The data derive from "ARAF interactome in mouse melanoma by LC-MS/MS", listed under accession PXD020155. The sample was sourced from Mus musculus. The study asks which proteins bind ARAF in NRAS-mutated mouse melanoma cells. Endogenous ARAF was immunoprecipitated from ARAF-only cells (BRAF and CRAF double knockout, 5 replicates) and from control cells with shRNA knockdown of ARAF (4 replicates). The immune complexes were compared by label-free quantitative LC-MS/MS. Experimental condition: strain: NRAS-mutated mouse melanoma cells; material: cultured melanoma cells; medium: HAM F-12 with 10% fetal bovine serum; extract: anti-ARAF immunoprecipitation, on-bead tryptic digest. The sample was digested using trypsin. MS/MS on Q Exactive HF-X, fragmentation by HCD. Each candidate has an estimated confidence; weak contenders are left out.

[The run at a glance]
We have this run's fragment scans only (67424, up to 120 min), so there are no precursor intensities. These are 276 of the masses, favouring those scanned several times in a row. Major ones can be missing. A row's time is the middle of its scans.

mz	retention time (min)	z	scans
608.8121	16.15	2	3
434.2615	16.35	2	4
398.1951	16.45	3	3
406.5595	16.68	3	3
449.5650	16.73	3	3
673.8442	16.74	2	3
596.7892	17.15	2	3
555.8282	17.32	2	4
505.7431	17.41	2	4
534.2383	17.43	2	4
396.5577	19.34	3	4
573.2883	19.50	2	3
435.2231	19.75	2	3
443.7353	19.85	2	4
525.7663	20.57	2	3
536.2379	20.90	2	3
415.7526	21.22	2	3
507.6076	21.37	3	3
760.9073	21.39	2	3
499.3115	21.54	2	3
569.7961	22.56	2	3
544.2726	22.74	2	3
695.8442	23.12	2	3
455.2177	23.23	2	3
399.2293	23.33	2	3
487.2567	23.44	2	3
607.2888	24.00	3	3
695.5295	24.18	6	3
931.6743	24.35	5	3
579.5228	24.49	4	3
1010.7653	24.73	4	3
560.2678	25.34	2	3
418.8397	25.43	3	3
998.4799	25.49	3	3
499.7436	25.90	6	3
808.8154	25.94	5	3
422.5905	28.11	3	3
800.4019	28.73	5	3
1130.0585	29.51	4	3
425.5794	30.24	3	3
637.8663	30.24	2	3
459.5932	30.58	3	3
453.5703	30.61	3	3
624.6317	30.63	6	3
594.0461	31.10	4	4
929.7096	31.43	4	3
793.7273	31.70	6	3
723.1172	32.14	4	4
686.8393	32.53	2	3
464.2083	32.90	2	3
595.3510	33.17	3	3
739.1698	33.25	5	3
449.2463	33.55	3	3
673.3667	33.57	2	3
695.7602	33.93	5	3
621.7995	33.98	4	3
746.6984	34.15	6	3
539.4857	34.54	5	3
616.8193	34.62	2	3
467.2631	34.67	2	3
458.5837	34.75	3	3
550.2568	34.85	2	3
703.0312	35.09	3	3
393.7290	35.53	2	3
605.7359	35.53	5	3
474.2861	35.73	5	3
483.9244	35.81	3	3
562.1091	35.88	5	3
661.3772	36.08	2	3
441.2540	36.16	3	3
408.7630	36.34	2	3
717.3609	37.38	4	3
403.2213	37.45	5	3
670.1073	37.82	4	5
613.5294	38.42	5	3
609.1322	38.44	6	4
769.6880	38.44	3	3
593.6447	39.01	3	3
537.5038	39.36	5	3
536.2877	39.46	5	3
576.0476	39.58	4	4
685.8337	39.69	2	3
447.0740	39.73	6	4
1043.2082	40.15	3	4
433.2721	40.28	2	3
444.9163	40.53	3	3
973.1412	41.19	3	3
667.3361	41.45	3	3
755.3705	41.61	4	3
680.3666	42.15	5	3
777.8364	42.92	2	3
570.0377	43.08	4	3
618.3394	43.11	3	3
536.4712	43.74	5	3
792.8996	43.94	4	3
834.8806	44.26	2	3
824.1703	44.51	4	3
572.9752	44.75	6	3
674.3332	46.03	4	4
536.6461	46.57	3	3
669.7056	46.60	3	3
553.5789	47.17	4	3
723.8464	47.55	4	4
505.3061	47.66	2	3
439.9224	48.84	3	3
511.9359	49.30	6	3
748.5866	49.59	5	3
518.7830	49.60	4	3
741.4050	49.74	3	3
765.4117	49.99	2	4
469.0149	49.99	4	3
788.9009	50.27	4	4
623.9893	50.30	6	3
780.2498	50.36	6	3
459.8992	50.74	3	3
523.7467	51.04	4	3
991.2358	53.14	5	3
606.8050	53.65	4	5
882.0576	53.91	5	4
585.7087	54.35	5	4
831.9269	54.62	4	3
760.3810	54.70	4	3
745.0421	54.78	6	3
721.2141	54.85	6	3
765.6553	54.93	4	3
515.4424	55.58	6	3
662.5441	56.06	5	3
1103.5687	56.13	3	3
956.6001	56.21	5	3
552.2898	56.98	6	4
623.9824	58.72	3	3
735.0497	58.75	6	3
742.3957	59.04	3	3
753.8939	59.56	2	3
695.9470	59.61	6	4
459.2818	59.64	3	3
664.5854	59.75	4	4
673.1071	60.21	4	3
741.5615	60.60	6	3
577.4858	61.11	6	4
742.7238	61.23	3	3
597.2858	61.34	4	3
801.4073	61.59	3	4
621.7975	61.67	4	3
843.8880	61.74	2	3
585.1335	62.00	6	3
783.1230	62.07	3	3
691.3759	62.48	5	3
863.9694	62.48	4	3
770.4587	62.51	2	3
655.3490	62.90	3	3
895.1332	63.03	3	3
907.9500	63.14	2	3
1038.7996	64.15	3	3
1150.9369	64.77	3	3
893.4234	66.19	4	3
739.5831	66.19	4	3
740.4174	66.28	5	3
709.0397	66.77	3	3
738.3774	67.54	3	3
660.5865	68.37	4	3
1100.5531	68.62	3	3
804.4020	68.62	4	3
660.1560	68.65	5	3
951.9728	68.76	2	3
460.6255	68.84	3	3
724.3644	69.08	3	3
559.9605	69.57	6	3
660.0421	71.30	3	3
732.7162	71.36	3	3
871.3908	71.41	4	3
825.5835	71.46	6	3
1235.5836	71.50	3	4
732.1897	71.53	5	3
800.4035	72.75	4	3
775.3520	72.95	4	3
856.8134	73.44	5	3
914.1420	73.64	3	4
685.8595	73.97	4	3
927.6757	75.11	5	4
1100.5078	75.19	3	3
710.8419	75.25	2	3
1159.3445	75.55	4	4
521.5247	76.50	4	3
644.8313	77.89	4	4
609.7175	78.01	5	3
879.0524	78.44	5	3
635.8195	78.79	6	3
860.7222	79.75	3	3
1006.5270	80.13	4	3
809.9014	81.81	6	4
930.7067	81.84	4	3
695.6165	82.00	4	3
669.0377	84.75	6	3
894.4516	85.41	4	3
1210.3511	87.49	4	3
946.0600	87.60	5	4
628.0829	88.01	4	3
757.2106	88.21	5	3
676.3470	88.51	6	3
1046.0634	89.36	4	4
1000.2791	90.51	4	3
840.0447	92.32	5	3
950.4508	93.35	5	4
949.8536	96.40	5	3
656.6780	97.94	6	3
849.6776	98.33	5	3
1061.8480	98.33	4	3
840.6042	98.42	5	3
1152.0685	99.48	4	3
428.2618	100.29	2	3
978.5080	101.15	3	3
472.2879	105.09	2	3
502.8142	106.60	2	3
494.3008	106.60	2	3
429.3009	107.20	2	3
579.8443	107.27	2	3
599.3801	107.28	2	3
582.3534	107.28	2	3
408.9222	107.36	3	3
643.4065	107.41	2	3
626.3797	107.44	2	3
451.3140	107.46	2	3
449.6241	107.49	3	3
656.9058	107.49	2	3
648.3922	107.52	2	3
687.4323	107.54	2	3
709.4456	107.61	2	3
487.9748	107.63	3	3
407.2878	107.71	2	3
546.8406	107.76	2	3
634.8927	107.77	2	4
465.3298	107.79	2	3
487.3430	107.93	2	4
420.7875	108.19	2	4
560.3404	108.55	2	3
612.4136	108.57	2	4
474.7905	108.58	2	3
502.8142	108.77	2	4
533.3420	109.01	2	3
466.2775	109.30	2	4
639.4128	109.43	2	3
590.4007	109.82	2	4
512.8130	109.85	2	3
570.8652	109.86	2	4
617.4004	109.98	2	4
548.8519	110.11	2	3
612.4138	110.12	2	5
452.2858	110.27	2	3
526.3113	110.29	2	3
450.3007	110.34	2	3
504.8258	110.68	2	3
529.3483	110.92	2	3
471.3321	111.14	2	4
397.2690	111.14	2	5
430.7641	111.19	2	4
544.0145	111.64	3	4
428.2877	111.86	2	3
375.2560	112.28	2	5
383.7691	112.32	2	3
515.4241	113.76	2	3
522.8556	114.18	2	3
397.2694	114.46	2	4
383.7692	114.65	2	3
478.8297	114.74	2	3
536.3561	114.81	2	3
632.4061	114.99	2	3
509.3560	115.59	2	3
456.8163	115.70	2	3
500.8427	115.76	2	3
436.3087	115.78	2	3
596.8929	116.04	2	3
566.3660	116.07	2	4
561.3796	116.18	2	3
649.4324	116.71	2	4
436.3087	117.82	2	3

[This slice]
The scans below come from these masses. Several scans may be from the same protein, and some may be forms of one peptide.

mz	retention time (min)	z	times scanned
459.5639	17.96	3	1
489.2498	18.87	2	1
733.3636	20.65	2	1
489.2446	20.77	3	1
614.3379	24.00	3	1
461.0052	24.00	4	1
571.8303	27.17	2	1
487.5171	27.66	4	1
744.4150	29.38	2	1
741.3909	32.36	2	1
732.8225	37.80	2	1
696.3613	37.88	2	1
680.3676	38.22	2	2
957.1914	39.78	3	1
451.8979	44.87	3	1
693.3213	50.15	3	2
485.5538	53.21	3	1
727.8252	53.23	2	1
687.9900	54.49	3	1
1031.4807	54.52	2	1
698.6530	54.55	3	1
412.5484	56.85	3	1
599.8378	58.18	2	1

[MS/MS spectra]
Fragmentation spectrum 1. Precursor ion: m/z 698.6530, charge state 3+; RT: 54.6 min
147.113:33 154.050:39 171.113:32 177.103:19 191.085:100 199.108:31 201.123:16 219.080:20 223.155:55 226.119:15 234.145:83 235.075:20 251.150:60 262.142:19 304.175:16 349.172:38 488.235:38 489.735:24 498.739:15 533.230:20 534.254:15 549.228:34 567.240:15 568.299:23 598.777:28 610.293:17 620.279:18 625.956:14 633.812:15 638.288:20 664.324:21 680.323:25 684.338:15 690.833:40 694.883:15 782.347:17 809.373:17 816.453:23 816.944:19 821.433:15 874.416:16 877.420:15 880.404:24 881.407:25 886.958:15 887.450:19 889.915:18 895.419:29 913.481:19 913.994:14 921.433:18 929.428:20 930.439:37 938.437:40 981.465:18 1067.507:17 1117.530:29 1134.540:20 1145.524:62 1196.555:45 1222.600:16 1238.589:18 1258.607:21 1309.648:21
Matched peaks: 147.11 is y1 | 234.15 is y2 | 349.17 is y3 | 567.24 is y4 | 680.32 is y5 | 809.37 is y6 | 880.40 is y7 | 1238.59 is y11 | 889.92 is y16++ | 938.44 is y17++ | 219.08 is b2 | 549.23 is y4-H2O | 881.41 is y16-NH3++ | 929.43 is y17-H2O++ | 598.78 is b12-H2O++ | 191.09 is a2 | 638.29 is int(PTSQSH)
Proposed peptides: {"SMPTSQSHGSLTAELW(+31.99)DSK": 0.90}
Protein: Protein PRRC2C (Prrc2c, Q3TLH4)

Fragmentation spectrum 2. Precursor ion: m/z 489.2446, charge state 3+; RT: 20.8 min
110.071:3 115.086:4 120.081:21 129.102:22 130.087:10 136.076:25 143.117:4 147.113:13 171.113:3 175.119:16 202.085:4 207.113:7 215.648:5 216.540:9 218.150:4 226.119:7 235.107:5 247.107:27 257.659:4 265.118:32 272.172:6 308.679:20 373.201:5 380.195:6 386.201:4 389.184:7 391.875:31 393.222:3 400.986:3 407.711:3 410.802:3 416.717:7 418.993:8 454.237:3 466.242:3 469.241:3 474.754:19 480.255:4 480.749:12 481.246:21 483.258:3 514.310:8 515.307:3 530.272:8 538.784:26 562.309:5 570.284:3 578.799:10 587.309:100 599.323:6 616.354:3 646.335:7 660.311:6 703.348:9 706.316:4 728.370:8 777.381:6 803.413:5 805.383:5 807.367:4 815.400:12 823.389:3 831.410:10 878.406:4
Matched peaks: 175.12 is y1 | 272.17 is y2 | 514.31 is y4 | 257.66 is y4++ | 393.22 is y6++ | 474.75 is y7++ | 538.78 is y8++ | 587.31 is y9++ | 391.88 is y9+++ | 466.24 is y7-NH3++ | 530.27 is y8-NH3++ | 578.80 is y9-NH3++ | 265.12 is a2 | 389.18 is int(YPQ) | 660.31 is int(PQYRD) | 136.08 is imm Y
Proposed peptides: {"EYPQYRDNKPR": 0.99}
Protein: Protein PRRC2C (Prrc2c, Q3TLH4)

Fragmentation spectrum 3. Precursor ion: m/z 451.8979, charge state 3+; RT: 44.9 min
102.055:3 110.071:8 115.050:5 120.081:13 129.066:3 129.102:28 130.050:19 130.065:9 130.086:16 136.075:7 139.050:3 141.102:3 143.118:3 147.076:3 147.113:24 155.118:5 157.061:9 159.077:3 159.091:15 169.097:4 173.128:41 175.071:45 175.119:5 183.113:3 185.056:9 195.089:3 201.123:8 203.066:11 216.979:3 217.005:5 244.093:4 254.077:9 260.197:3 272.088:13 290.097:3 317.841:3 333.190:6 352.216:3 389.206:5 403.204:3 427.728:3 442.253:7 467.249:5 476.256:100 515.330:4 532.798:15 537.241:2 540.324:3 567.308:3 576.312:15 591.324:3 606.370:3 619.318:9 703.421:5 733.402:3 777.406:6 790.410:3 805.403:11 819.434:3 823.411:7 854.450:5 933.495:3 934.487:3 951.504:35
Matched peaks: 147.11 is y1 | 333.19 is y2 | 854.45 is y6 | 427.73 is y6++ | 951.50 is y7 | 476.26 is y7++ | 532.80 is y8++ | 576.31 is y9++ | 203.07 is b2 | 290.10 is b3 | 129.10 is y1-H2O | 130.09 is y1-NH3 | 933.50 is y7-H2O | 934.49 is y7-NH3 | 467.25 is y7-H2O++ | 567.31 is y9-H2O++ | 185.06 is b2-H2O | 272.09 is b3-H2O | 175.07 is a2 | 173.13 is int(SL-CO) | 183.11 is int(SL-H2O) | 201.12 is int(SL) | 619.32 is int(PTRTY) | 805.40 is int(PTRTYW) | 136.08 is imm Y | 159.09 is imm W
Proposed peptides: {"DSSLPTRTYWK": 0.99}
Protein: Protein PRRC2C (Prrc2c, Q3TLH4)

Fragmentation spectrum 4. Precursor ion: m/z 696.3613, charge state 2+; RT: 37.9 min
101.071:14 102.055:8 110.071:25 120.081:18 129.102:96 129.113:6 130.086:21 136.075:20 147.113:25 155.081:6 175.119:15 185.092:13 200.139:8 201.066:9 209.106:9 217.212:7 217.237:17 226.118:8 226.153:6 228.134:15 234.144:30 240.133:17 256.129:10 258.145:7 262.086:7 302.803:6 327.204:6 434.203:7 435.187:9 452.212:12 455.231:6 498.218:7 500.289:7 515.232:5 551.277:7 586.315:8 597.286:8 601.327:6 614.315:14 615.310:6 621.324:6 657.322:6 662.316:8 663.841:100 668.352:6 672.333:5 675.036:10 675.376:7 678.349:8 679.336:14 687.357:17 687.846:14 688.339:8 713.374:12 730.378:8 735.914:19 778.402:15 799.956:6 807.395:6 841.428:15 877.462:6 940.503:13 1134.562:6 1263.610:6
Matched peaks: 147.11 is y1 | 234.14 is y2 | 452.21 is y3 | 551.28 is y4 | 679.34 is y5 | 778.40 is y6 | 877.46 is y7 | 1134.56 is y9 | 1263.61 is y10 | 258.15 is b2 | 515.23 is b4 | 614.32 is b5 | 713.37 is b6 | 841.43 is b7 | 940.50 is b8 | 129.10 is y1-H2O | 130.09 is y1-NH3 | 434.20 is y3-H2O | 435.19 is y3-NH3 | 662.32 is y5-NH3 | 240.13 is b2-H2O | 498.22 is b4-NH3 | 597.29 is b5-NH3 | 586.32 is a5 | 687.36 is p-H2O++ | 687.85 is p-NH3++ | 101.07 is imm Q | 102.06 is imm E
Proposed peptides: {"KEEQVVQVW(+31.99)SK": 0.90}
Protein: Protein PRRC2C (Prrc2c, Q3TLH4)

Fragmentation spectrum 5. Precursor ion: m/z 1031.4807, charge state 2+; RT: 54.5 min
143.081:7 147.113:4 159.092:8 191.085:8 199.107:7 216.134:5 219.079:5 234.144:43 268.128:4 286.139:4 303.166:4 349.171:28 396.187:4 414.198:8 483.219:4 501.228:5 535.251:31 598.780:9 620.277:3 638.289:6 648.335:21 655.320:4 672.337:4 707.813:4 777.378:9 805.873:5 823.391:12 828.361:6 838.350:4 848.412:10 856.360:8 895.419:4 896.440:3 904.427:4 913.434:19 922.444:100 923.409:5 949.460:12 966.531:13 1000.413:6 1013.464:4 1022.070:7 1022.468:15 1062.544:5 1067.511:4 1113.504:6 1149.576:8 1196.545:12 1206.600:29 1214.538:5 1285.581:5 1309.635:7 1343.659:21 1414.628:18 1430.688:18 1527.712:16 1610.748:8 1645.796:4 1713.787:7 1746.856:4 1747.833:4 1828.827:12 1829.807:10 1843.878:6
Relative to scan 1, the neutral mass is about 31.99 Da lighter. Shared peaks include scan 1's b2, y1, y2 and y3. Moved by the same mass: that scan's y4 to 535.25, y5 to 648.34, y6 to 777.38, y7 to 848.41, y11 to 1206.60.
Matched peaks: 147.11 is y1 | 234.14 is y2 | 349.17 is y3 | 535.25 is y4 | 648.34 is y5 | 777.38 is y6 | 848.41 is y7 | 949.46 is y8 | 1062.54 is y9 | 1149.58 is y10 | 1206.60 is y11 | 1343.66 is y12 | 672.34 is y12++ | 1430.69 is y13 | 823.39 is y15++ | 1843.88 is y17 | 922.44 is y17++ | 219.08 is b2 | 856.36 is b8 | 1000.41 is b10 | 1113.50 is b11 | 1214.54 is b12 | 1285.58 is b13 | 1414.63 is b14 | 707.81 is b14++ | 1527.71 is b15 | 1713.79 is b16 | 1828.83 is b17 | 216.13 is y2-H2O | 913.43 is y17-H2O++ | 838.35 is b8-H2O | 1196.55 is b12-H2O | 191.09 is a2 | 828.36 is a8 | 1022.47 is p-H2O++ | 199.11 is int(PT) | 268.13 is int(PTS-H2O) | 286.14 is int(PTS) | 414.20 is int(PTSQ) | 501.23 is int(PTSQS) | 638.29 is int(PTSQSH) | 159.09 is imm W
Proposed peptides: {"SMPTSQSHGSLTAELWDSK": 0.99}
Protein: Protein PRRC2C (Prrc2c, Q3TLH4)

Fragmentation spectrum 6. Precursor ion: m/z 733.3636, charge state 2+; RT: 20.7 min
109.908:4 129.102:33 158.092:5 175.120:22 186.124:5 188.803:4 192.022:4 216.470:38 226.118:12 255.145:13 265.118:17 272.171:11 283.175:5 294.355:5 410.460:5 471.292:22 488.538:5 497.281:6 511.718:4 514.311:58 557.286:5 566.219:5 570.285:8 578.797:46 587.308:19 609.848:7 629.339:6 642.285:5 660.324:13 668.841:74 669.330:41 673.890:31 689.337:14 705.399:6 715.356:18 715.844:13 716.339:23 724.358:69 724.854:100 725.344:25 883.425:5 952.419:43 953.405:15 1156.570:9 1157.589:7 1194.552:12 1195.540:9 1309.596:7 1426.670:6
Same neutral mass as scan 2, in a different charge state and at about the same time. Recurring here: that scan's y1, y2, y4 and y9++.
Matched peaks: 175.12 is y1 | 272.17 is y2 | 514.31 is y4 | 629.34 is y5 | 587.31 is y9++ | 668.84 is y10++ | 952.42 is b7 | 1194.55 is b9 | 158.09 is y1-NH3 | 255.15 is y2-NH3 | 497.28 is y4-NH3 | 1156.57 is y9-NH3 | 578.80 is y9-NH3++ | 660.32 is y10-NH3++ | 265.12 is a2 | 724.36 is p-H2O++ | 724.85 is p-NH3++ | 226.12 is int(PQ)
Proposed peptides: {"EYPQYRDNKPR": 0.99}
Protein: Protein PRRC2C (Prrc2c, Q3TLH4)

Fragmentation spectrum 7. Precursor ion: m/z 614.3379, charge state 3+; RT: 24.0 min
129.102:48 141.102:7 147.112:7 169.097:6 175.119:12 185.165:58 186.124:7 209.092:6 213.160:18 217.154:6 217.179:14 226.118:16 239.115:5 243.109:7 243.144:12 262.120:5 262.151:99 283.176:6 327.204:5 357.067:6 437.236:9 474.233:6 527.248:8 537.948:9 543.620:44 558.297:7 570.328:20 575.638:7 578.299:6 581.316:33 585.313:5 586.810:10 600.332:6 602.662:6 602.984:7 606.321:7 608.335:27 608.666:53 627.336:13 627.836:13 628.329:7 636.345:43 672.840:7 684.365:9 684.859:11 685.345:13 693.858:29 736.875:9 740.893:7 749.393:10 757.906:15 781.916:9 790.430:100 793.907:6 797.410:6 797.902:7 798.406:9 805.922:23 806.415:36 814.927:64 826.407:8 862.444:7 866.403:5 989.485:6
Matched peaks: 175.12 is y1 | 262.15 is y2 | 474.23 is y4 | 437.24 is y7++ | 558.30 is y9++ | 586.81 is y10++ | 636.35 is y11++ | 693.86 is y12++ | 757.91 is y13++ | 814.93 is y14++ | 543.62 is y14+++ | 581.32 is y15+++ | 213.16 is b2 | 327.20 is b3 | 570.33 is b5 | 790.43 is b14++ | 578.30 is y10-NH3++ | 627.34 is y11-H2O++ | 627.84 is y11-NH3++ | 684.86 is y12-H2O++ | 685.35 is y12-NH3++ | 749.39 is y13-NH3++ | 805.92 is y14-H2O++ | 806.42 is y14-NH3++ | 781.92 is b14-NH3++ | 185.17 is a2 | 608.34 is p-H2O+++ | 608.67 is p-NH3+++ | 243.14 is int(NK)
Proposed peptides: {"VINKDVGIERSRPDSR": 0.99}
Protein: Protein PRRC2C (Prrc2c, Q3TLH4)

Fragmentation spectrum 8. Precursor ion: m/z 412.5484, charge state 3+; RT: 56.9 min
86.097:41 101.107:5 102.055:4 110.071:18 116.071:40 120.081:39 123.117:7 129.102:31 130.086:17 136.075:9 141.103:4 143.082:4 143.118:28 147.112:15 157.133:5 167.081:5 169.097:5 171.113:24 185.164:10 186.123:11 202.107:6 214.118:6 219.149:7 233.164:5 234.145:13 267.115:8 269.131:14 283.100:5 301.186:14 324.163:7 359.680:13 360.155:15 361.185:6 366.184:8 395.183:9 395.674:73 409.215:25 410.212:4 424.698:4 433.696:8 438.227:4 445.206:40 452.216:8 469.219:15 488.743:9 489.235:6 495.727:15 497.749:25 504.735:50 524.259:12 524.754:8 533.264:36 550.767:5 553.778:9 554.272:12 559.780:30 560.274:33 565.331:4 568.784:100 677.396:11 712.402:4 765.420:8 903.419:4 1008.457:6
Matched peaks: 147.11 is y1 | 234.15 is y2 | 497.75 is y9++ | 533.26 is y10++ | 568.78 is y11++ | 171.11 is b2 | 129.10 is y1-H2O | 130.09 is y1-NH3 | 488.74 is y9-H2O++ | 489.24 is y9-NH3++ | 524.26 is y10-H2O++ | 524.75 is y10-NH3++ | 559.78 is y11-H2O++ | 560.27 is y11-NH3++ | 143.12 is a2 | 86.10 is imm L/I | 101.11 is imm K
Proposed peptides: {"VAAPAVLNDISK + a calcium ion in place of two protons (+37.947 Da) (site open)": 0.40}
Protein: Protein PRRC2C (Prrc2c, Q3TLH4), if the peptide is right

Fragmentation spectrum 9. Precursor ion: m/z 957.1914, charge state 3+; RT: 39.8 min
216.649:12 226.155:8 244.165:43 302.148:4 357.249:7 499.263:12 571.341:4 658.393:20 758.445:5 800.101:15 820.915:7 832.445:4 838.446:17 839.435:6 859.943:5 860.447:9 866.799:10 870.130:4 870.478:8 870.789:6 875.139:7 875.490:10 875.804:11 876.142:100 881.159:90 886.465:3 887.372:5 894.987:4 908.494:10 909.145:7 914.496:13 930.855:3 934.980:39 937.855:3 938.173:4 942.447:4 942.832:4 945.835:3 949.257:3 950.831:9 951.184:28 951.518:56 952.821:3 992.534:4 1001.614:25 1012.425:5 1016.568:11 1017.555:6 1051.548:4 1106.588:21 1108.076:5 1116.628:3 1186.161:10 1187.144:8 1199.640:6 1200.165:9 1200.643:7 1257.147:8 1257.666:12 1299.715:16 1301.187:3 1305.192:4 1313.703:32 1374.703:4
Matched peaks: 244.17 is y2 | 357.25 is y3 | 658.39 is y6 | 1001.61 is y9 | 1116.63 is y10 | 1016.57 is y17++ | 1186.16 is y20++ | 881.16 is y22+++ | 499.26 is b4 | 838.45 is b7 | 934.98 is b15++ | 1106.59 is b18++ | 1257.15 is b21++ | 1313.70 is b22++ | 226.16 is y2-H2O | 894.99 is y15-H2O++ | 1305.19 is b22-NH3++ | 951.18 is p-H2O+++ | 951.52 is p-NH3+++ | 302.15 is int(PGF)
Proposed peptides: {"IDNRPLEKPYIREEDKSKPGFLPK": 0.90}
Protein: Protein PRRC2C (Prrc2c, Q3TLH4)

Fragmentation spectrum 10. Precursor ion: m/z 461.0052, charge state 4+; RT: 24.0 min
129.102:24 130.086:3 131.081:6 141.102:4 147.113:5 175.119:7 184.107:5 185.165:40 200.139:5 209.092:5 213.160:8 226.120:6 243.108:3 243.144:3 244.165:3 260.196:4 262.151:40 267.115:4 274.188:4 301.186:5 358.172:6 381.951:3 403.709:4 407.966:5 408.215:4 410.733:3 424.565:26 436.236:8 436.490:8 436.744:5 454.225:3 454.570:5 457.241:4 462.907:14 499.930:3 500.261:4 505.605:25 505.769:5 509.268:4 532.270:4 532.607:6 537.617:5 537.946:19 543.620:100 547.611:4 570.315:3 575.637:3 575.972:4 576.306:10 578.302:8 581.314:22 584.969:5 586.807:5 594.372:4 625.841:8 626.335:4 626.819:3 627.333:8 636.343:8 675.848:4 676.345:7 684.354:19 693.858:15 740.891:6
The same neutral mass as scan 7, at another charge and at about the same time. Recurring here: that scan's b2, y1, y2, y10++, y11++, y12++, y14+++ and y15+++.
Matched peaks: 175.12 is y1 | 262.15 is y2 | 586.81 is y10++ | 636.34 is y11++ | 424.57 is y11+++ | 693.86 is y12++ | 462.91 is y12+++ | 505.61 is y13+++ | 543.62 is y14+++ | 407.97 is y14++++ | 581.31 is y15+++ | 436.24 is y15++++ | 213.16 is b2 | 578.30 is y10-NH3++ | 627.33 is y11-H2O++ | 185.17 is a2 | 243.14 is int(NK) | 358.17 is int(NKD) | 457.24 is int(NKDV) | 408.22 is y14++++ M+1 | 436.49 is y15++++ M+1 | 436.74 is y15++++ M+2
Proposed peptides: {"VINKDVGIERSRPDSR": 0.99}
Protein: Protein PRRC2C (Prrc2c, Q3TLH4)

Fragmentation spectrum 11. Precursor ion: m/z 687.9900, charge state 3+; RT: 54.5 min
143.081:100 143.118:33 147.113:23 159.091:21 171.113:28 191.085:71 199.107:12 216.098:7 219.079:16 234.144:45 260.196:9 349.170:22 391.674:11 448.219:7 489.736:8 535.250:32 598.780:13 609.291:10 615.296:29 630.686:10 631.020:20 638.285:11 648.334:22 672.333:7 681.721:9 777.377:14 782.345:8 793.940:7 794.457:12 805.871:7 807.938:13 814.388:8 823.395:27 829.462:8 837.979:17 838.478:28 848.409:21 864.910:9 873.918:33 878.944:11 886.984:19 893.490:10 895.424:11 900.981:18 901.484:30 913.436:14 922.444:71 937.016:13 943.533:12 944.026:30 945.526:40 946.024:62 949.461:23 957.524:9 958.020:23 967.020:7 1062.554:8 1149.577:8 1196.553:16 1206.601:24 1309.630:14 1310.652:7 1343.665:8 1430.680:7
The same neutral mass as scan 5, at another charge and at about the same time. The peaks in common include scan 5's y9, y10, y11, y12, y12++, y13, y15++ and y17++.
Matched peaks: 147.11 is y1 | 234.14 is y2 | 349.17 is y3 | 535.25 is y4 | 648.33 is y5 | 777.38 is y6 | 848.41 is y7 | 949.46 is y8 | 1062.55 is y9 | 1149.58 is y10 | 1206.60 is y11 | 1343.67 is y12 | 672.33 is y12++ | 1430.68 is y13 | 823.40 is y15++ | 873.92 is y16++ | 922.44 is y17++ | 615.30 is y17+++ | 219.08 is b2 | 814.39 is y15-H2O++ | 864.91 is y16-H2O++ | 913.44 is y17-H2O++ | 191.09 is a2 | 171.11 is int(PT-CO) | 199.11 is int(PT) | 216.10 is int(SQ) | 638.29 is int(PTSQSH) | 159.09 is imm W
Proposed peptides: {"SMPTSQSHGSLTAELWDSK": 0.99}
Protein: Protein PRRC2C (Prrc2c, Q3TLH4)

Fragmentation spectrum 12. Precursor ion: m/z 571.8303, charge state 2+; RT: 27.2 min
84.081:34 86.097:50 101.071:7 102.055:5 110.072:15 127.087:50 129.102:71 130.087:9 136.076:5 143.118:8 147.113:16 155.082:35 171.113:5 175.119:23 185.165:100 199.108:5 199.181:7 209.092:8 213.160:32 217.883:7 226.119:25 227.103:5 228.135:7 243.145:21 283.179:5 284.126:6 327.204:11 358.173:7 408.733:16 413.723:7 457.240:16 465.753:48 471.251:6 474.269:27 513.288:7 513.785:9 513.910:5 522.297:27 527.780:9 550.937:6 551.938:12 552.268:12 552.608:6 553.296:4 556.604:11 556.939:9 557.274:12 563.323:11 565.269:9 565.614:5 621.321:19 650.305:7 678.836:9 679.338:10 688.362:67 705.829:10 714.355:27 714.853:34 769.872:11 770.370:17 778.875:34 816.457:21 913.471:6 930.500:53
Against scan 7, the neutral mass is about 698.35 Da lighter. Recurring here: that scan's b2, b3 and y1. Shifted by that mass, divided by the ion's charge: that scan's y13++ to 408.73 (y7++ here), y14++ to 465.75 (y8++ here).
Matched peaks: 175.12 is y1 | 474.27 is y4 | 688.36 is y6 | 816.46 is y7 | 408.73 is y7++ | 930.50 is y8 | 465.75 is y8++ | 522.30 is y9++ | 213.16 is b2 | 327.20 is b3 | 457.24 is y4-NH3 | 913.47 is y8-NH3 | 513.29 is y9-H2O++ | 513.79 is y9-NH3++ | 553.30 is b5-NH3 | 185.17 is a2 | 143.12 is int(GI-CO) | 171.11 is int(GI) | 228.14 is int(IN) | 243.15 is int(NK) | 358.17 is int(NKD) | 84.08 is imm K-NH3 | 86.10 is imm L/I | 102.06 is imm E
Proposed peptides: {"VINKDVGIER": 0.99}
Protein: Protein PRRC2C (Prrc2c, Q3TLH4)

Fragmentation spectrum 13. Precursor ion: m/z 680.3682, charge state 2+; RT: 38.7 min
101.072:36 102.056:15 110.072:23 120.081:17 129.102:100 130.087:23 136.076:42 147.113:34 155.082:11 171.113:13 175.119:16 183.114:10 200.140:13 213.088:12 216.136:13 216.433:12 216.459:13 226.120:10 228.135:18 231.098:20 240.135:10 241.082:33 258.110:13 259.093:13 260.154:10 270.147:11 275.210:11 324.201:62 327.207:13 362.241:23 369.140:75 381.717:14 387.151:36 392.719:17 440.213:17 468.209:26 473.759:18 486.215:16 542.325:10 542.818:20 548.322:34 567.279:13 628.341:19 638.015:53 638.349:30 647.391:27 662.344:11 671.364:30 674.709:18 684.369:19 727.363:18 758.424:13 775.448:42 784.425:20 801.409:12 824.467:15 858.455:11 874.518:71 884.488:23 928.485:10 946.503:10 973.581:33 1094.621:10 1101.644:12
Matched peaks: 147.11 is y1 | 275.21 is y2 | 362.24 is y3 | 548.32 is y4 | 647.39 is y5 | 324.20 is y5++ | 775.45 is y6 | 874.52 is y7 | 973.58 is y8 | 1101.64 is y9 | 259.09 is b2 | 387.15 is b3 | 486.22 is b4 | 129.10 is y1-H2O | 130.09 is y1-NH3 | 758.42 is y6-NH3 | 542.33 is y9-H2O++ | 542.82 is y9-NH3++ | 241.08 is b2-H2O | 369.14 is b3-H2O | 468.21 is b4-H2O | 567.28 is b5-H2O | 102.06 is a1 | 231.10 is a2 | 671.36 is p-H2O++ | 200.14 is int(QV-CO) | 216.14 is int(SK) | 228.14 is int(QV) | 258.11 is int(EQ) | 101.07 is imm Q
Proposed peptides: {"EEQVVQVWSKK": 0.99}
Protein: Protein PRRC2C (Prrc2c, Q3TLH4)

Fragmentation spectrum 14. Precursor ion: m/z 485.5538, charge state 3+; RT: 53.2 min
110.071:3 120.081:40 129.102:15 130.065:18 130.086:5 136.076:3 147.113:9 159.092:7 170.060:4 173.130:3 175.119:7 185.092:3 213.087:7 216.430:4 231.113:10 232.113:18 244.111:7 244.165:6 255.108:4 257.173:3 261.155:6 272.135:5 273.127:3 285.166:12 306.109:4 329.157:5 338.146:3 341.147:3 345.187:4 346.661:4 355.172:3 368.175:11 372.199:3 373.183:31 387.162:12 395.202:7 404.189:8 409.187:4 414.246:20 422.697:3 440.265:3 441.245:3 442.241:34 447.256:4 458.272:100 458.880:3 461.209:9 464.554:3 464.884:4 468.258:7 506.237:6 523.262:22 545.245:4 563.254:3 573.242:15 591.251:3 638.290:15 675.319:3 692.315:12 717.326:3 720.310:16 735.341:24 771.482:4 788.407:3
Matched peaks: 175.12 is y1 | 395.20 is y3 | 523.26 is y4 | 638.29 is y5 | 735.34 is y6 | 368.18 is y6++ | 272.14 is b2 | 387.16 is b3 | 573.24 is b4 | 720.31 is b5 | 409.19 is b6++ | 506.24 is y4-NH3 | 717.33 is y6-H2O | 255.11 is b2-NH3 | 545.25 is a4 | 692.32 is a5 | 341.15 is int(PDQ) | 120.08 is imm F | 136.08 is imm Y | 159.09 is imm W
Proposed peptides: {"DRDWFPDQGYR": 0.99}
Protein: Protein PRRC2C (Prrc2c, Q3TLH4)

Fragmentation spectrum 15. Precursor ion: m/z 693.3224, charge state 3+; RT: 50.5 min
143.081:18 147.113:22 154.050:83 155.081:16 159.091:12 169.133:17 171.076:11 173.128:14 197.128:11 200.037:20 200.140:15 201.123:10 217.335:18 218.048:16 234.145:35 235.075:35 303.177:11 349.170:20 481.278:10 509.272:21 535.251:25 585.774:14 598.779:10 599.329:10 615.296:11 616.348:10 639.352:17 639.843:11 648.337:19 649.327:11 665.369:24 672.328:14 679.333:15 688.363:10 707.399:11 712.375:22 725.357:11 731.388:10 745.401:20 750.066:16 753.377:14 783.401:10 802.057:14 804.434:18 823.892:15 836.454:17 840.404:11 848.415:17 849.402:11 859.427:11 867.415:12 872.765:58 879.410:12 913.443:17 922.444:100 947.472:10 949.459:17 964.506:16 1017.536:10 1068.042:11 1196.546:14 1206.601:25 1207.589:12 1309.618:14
Compared with scan 11, the neutral mass is about 16.00 Da heavier. Recurring here: that scan's y4, y5, y7, y8, y11, y12++, y17++ and y17+++. Shifted by that mass: scan 11's b2 to 235.08.
Matched peaks: 147.11 is y1 | 234.15 is y2 | 349.17 is y3 | 535.25 is y4 | 648.34 is y5 | 848.42 is y7 | 949.46 is y8 | 1206.60 is y11 | 672.33 is y12++ | 922.44 is y17++ | 615.30 is y17+++ | 235.08 is b2 | 913.44 is y17-H2O++ | 171.08 is b2-CH4SO | 159.09 is imm W
Proposed peptides: {"SM(+15.99)PTSQSHGSLTAELWDSK": 0.99}
Protein: Protein PRRC2C (Prrc2c, Q3TLH4)

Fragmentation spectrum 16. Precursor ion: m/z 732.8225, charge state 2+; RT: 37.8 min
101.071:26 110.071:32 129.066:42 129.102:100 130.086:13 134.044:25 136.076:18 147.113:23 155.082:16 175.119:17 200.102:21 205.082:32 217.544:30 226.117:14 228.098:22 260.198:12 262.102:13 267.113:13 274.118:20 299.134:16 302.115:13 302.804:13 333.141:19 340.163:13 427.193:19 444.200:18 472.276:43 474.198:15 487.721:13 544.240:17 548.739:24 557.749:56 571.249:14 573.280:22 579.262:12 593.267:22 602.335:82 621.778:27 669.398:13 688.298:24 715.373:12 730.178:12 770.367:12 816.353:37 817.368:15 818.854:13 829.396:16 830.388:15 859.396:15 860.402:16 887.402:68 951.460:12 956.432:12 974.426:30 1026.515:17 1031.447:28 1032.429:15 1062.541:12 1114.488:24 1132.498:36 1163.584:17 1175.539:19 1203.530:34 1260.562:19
Matched peaks: 134.04 is y1 | 205.08 is y2 | 262.10 is y3 | 333.14 is y4 | 573.28 is b5 | 688.30 is b6 | 816.35 is b7 | 887.40 is b8 | 444.20 is b8++ | 974.43 is b9 | 487.72 is b9++ | 1031.45 is b10 | 1132.50 is b11 | 1203.53 is b12 | 1260.56 is b13 | 956.43 is b9-H2O | 1114.49 is b11-H2O | 557.75 is b11-H2O++ | 593.27 is b12-H2O++ | 621.78 is b13-H2O++ | 1175.54 is a12 | 200.10 is int(AGA) | 101.07 is imm Q
Proposed peptides: {"RGPFDDQASGTAGAD": 0.99}
Protein: Protein PRRC2C (Prrc2c, Q3TLH4)

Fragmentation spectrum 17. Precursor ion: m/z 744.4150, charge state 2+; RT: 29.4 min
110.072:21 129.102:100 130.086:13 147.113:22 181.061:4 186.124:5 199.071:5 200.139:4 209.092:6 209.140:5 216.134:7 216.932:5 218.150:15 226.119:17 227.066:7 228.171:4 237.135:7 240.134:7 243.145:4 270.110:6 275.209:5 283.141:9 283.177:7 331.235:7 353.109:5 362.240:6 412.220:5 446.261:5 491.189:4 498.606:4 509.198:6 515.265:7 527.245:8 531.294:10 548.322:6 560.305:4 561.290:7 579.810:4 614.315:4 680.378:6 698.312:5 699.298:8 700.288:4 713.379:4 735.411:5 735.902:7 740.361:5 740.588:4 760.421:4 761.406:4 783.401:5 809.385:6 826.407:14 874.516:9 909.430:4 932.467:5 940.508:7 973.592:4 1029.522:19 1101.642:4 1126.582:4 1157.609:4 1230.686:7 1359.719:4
Relative to scan 13, this peptide measures about 128.09 Da heavier. Shared peaks include that scan's y1, y2, y3, y4, y7, y8 and y9. Moved by the same mass: that scan's b4 to 614.32 (b5 here).
Matched peaks: 147.11 is y1 | 275.21 is y2 | 362.24 is y3 | 548.32 is y4 | 874.52 is y7 | 973.59 is y8 | 1101.64 is y9 | 1230.69 is y10 | 1359.72 is y11 | 680.38 is y11++ | 614.32 is b5 | 713.38 is b6 | 940.51 is b8 | 1126.58 is b9 | 129.10 is y1-H2O | 130.09 is y1-NH3 | 531.29 is y4-NH3 | 240.13 is b2-H2O | 412.22 is b7-H2O++ | 735.41 is p-H2O++ | 735.90 is p-NH3++
Proposed peptides: {"KEEQVVQVWSKK": 0.99}
Protein: Protein PRRC2C (Prrc2c, Q3TLH4)

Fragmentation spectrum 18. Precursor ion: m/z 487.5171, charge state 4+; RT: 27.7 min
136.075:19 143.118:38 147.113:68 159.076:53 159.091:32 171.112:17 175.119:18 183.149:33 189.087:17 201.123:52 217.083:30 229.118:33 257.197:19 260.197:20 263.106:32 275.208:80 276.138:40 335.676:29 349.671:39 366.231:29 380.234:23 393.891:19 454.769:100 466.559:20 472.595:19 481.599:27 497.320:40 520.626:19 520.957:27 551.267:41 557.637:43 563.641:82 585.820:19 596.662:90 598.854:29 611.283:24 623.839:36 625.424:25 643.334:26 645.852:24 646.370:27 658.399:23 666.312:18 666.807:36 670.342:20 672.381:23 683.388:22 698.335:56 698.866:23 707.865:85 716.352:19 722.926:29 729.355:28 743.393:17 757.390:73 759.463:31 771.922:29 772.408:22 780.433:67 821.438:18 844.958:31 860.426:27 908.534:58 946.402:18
Matched peaks: 147.11 is y1 | 171.11 is y3++ | 497.32 is y4 | 625.42 is y5 | 908.53 is y8 | 454.77 is y8++ | 551.27 is b4 | 276.14 is b4++ | 698.34 is b5 | 349.67 is b5++ | 670.34 is a5
Proposed peptides: {"RHEQFMPIPADKRPPK": 0.90}
Protein: Protein PRRC2C (Prrc2c, Q3TLH4)

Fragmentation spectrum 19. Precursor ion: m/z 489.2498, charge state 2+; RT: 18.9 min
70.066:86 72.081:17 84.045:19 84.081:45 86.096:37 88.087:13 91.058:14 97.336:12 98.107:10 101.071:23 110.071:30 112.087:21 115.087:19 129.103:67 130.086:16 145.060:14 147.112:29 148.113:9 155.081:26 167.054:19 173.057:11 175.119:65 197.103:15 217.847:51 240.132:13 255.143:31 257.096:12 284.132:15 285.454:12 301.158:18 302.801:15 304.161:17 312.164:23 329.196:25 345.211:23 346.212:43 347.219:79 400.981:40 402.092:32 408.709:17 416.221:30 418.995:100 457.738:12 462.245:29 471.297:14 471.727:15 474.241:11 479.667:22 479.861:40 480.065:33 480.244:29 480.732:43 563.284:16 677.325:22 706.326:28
Matched peaks: 175.12 is y1 | 329.20 is y3 | 416.22 is y4 | 563.28 is y5 | 677.33 is y6 | 145.06 is b2 | 301.16 is b3 | 706.33 is b7 | 255.14 is y2-NH3 | 312.16 is y3-NH3 | 408.71 is y7-NH3++ | 284.13 is b3-NH3 | 480.24 is p-H2O++ | 480.73 is p-NH3++ | 70.07 is imm P | 112.09 is imm R-NH3
Proposed peptides: {"SGRNFSGPR": 0.99}
Protein: Protein PRRC2C (Prrc2c, Q3TLH4)

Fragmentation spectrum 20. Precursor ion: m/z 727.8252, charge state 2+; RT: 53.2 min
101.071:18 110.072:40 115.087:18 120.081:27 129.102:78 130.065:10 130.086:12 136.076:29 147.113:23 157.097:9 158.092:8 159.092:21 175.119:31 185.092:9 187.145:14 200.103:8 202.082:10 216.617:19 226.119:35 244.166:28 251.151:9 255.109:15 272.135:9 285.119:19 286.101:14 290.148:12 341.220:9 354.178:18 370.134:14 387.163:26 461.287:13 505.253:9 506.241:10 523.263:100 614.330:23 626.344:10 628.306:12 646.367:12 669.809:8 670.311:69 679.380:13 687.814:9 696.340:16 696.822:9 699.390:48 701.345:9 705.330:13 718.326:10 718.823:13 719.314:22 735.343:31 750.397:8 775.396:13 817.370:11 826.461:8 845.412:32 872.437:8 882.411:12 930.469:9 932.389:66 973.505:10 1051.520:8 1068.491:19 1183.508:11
The same neutral mass as scan 14, in a different charge state and at about the same time. The peaks in common include scan 14's b2, b3, y1, y4 and y6.
Matched peaks: 175.12 is y1 | 523.26 is y4 | 735.34 is y6 | 882.41 is y7 | 1068.49 is y8 | 1183.51 is y9 | 670.31 is y10++ | 272.14 is b2 | 387.16 is b3 | 817.37 is b6 | 932.39 is b7 | 158.09 is y1-NH3 | 505.25 is y4-H2O | 506.24 is y4-NH3 | 255.11 is b2-NH3 | 370.13 is b3-NH3 | 718.82 is p-H2O++ | 719.31 is p-NH3++ | 101.07 is imm Q | 120.08 is imm F | 136.08 is imm Y | 159.09 is imm W
Proposed peptides: {"DRDWFPDQGYR": 0.99}
Protein: Protein PRRC2C (Prrc2c, Q3TLH4)

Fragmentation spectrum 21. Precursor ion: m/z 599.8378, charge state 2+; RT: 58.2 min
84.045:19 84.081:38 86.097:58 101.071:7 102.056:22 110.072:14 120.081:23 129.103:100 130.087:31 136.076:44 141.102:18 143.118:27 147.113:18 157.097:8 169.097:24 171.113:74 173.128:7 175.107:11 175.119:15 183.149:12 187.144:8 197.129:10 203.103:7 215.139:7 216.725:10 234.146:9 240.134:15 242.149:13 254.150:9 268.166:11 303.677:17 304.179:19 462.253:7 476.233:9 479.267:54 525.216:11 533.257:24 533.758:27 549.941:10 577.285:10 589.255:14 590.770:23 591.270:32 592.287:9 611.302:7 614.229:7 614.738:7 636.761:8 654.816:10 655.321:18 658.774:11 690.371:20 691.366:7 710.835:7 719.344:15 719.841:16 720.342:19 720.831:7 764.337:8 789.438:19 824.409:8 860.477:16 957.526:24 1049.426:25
Matched peaks: 147.11 is y1 | 234.15 is y2 | 462.25 is y4 | 577.29 is y5 | 690.37 is y6 | 789.44 is y7 | 860.48 is y8 | 957.53 is y9 | 479.27 is y9++ | 171.11 is b2 | 242.15 is b3 | 129.10 is y1-H2O | 130.09 is y1-NH3 | 143.12 is a2 | 240.13 is int(AAP) | 268.17 is int(PAV) | 611.30 is int(PAVLN(+0.98)D) | 84.08 is imm K-NH3 | 86.10 is imm L/I
Proposed peptides: {"VAAPAVLN(+0.98)DISK": 0.99}
Protein: Protein PRRC2C (Prrc2c, Q3TLH4)

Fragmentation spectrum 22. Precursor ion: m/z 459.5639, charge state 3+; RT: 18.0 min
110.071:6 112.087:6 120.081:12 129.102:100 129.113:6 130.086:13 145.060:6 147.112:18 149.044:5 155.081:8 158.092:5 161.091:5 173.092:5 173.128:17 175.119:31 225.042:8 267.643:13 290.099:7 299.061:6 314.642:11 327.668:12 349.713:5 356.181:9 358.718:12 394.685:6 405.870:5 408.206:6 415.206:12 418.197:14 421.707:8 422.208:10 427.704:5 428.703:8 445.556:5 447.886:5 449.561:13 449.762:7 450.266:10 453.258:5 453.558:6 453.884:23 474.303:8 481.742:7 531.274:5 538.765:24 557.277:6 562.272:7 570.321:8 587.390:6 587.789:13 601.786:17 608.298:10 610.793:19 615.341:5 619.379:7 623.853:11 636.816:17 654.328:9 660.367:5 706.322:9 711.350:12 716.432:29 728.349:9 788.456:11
Compared with scan 19, this peptide measures about 399.18 Da heavier. Shared peaks include scan 19's b2, b7 and y1.
Matched peaks: 175.12 is y1 | 418.20 is y3 | 408.21 is y7++ | 481.74 is y8++ | 538.77 is y9++ | 145.06 is b2 | 415.21 is b4 | 562.27 is b5 | 706.32 is b7 | 601.79 is b11++ | 158.09 is y1-NH3 | 557.28 is y4-NH3 | 654.33 is y5-NH3 | 327.67 is y5-NH3++ | 711.35 is y6-NH3 | 356.18 is y6-NH3++ | 608.30 is y10-NH3++ | 636.82 is y11-NH3++ | 453.56 is p-H2O+++ | 453.88 is p-NH3+++ | 112.09 is imm R-NH3 | 120.08 is imm F | 129.11 is imm R
Proposed peptides: {"SGRNFSGPRNER": 0.99}
Protein: Protein PRRC2C (Prrc2c, Q3TLH4)

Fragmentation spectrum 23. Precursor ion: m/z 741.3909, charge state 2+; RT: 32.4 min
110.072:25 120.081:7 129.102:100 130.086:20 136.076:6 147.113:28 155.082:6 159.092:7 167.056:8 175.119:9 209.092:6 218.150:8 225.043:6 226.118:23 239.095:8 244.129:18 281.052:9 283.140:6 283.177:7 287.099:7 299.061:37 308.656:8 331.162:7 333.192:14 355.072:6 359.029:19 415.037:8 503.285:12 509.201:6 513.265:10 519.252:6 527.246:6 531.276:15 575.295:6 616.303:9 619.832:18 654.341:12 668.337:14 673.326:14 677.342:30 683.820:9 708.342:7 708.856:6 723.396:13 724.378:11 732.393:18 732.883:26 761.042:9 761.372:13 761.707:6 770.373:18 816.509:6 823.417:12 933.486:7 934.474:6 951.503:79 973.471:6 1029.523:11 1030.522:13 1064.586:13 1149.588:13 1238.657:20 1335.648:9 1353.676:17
Compared with scan 3, the neutral mass is about 128.10 Da heavier. The peaks in common include that scan's y1, y2 and y7. Moved by the same mass: that scan's b2 to 331.16 (b3 here).
Matched peaks: 147.11 is y1 | 333.19 is y2 | 951.50 is y7 | 1064.59 is y8 | 1238.66 is y10 | 619.83 is y10++ | 1353.68 is y11 | 677.34 is y11++ | 244.13 is b2 | 331.16 is b3 | 531.28 is b5 | 1149.59 is b10 | 575.30 is b10++ | 668.34 is b11++ | 129.10 is y1-H2O | 130.09 is y1-NH3 | 933.49 is y7-H2O | 934.47 is y7-NH3 | 226.12 is b2-H2O | 513.27 is b5-H2O | 503.29 is a5 | 732.88 is p-NH3++ | 136.08 is imm Y | 159.09 is imm W
Proposed peptides: {"KDSSLPTRTYWK": 0.99}
Protein: Protein PRRC2C (Prrc2c, Q3TLH4)

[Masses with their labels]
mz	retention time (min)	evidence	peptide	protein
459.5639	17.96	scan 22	SGRNFSGPRNER	Prrc2c
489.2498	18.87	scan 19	SGRNFSGPR	Prrc2c
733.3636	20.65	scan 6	EYPQYRDNKPR	Prrc2c
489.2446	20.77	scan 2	EYPQYRDNKPR	Prrc2c
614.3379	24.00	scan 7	VINKDVGIERSRPDSR	Prrc2c
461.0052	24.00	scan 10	VINKDVGIERSRPDSR	Prrc2c
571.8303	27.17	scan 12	VINKDVGIER	Prrc2c
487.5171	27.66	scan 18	RHEQFMPIPADKRPPK	Prrc2c
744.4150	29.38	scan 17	KEEQVVQVWSKK	Prrc2c
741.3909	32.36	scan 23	KDSSLPTRTYWK	Prrc2c
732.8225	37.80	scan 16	RGPFDDQASGTAGAD	Prrc2c
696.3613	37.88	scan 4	KEEQVVQVW(+31.99)SK	Prrc2c
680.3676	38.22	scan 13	EEQVVQVWSKK	Prrc2c
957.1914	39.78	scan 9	IDNRPLEKPYIREEDKSKPGFLPK	Prrc2c
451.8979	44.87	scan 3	DSSLPTRTYWK	Prrc2c
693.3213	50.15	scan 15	SM(+15.99)PTSQSHGSLTAELWDSK	Prrc2c
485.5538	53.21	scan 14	DRDWFPDQGYR	Prrc2c
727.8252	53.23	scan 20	DRDWFPDQGYR	Prrc2c
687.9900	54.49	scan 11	SMPTSQSHGSLTAELWDSK	Prrc2c
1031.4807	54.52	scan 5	SMPTSQSHGSLTAELWDSK	Prrc2c
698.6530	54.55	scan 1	SMPTSQSHGSLTAELW(+31.99)DSK	Prrc2c
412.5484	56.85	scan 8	VAAPAVLNDISK and a calcium ion in place of two protons (+37.947 Da), position not fixed by the fragments (only a guess)	Prrc2c, if the peptide is right
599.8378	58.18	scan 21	VAAPAVLN(+0.98)DISK	Prrc2c

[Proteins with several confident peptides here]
- Scans 1, 2, 3, 4, 5, 6, 7, 9, 10, 11, 12, 13, 14, 15, 16, 17, 18, 19, 20, 21, 22 and 23: 16 peptides of Protein PRRC2C (Prrc2c, Q3TLH4). These scans cover residues 1114-1129, 1134-1145, 1149-1159, 1190-1200, 1286-1309, 1366-1381, 1536-1547, 1558-1572, 1674-1685 and 1929-1959 of its 2846 residues. Scan 8 may belong here too.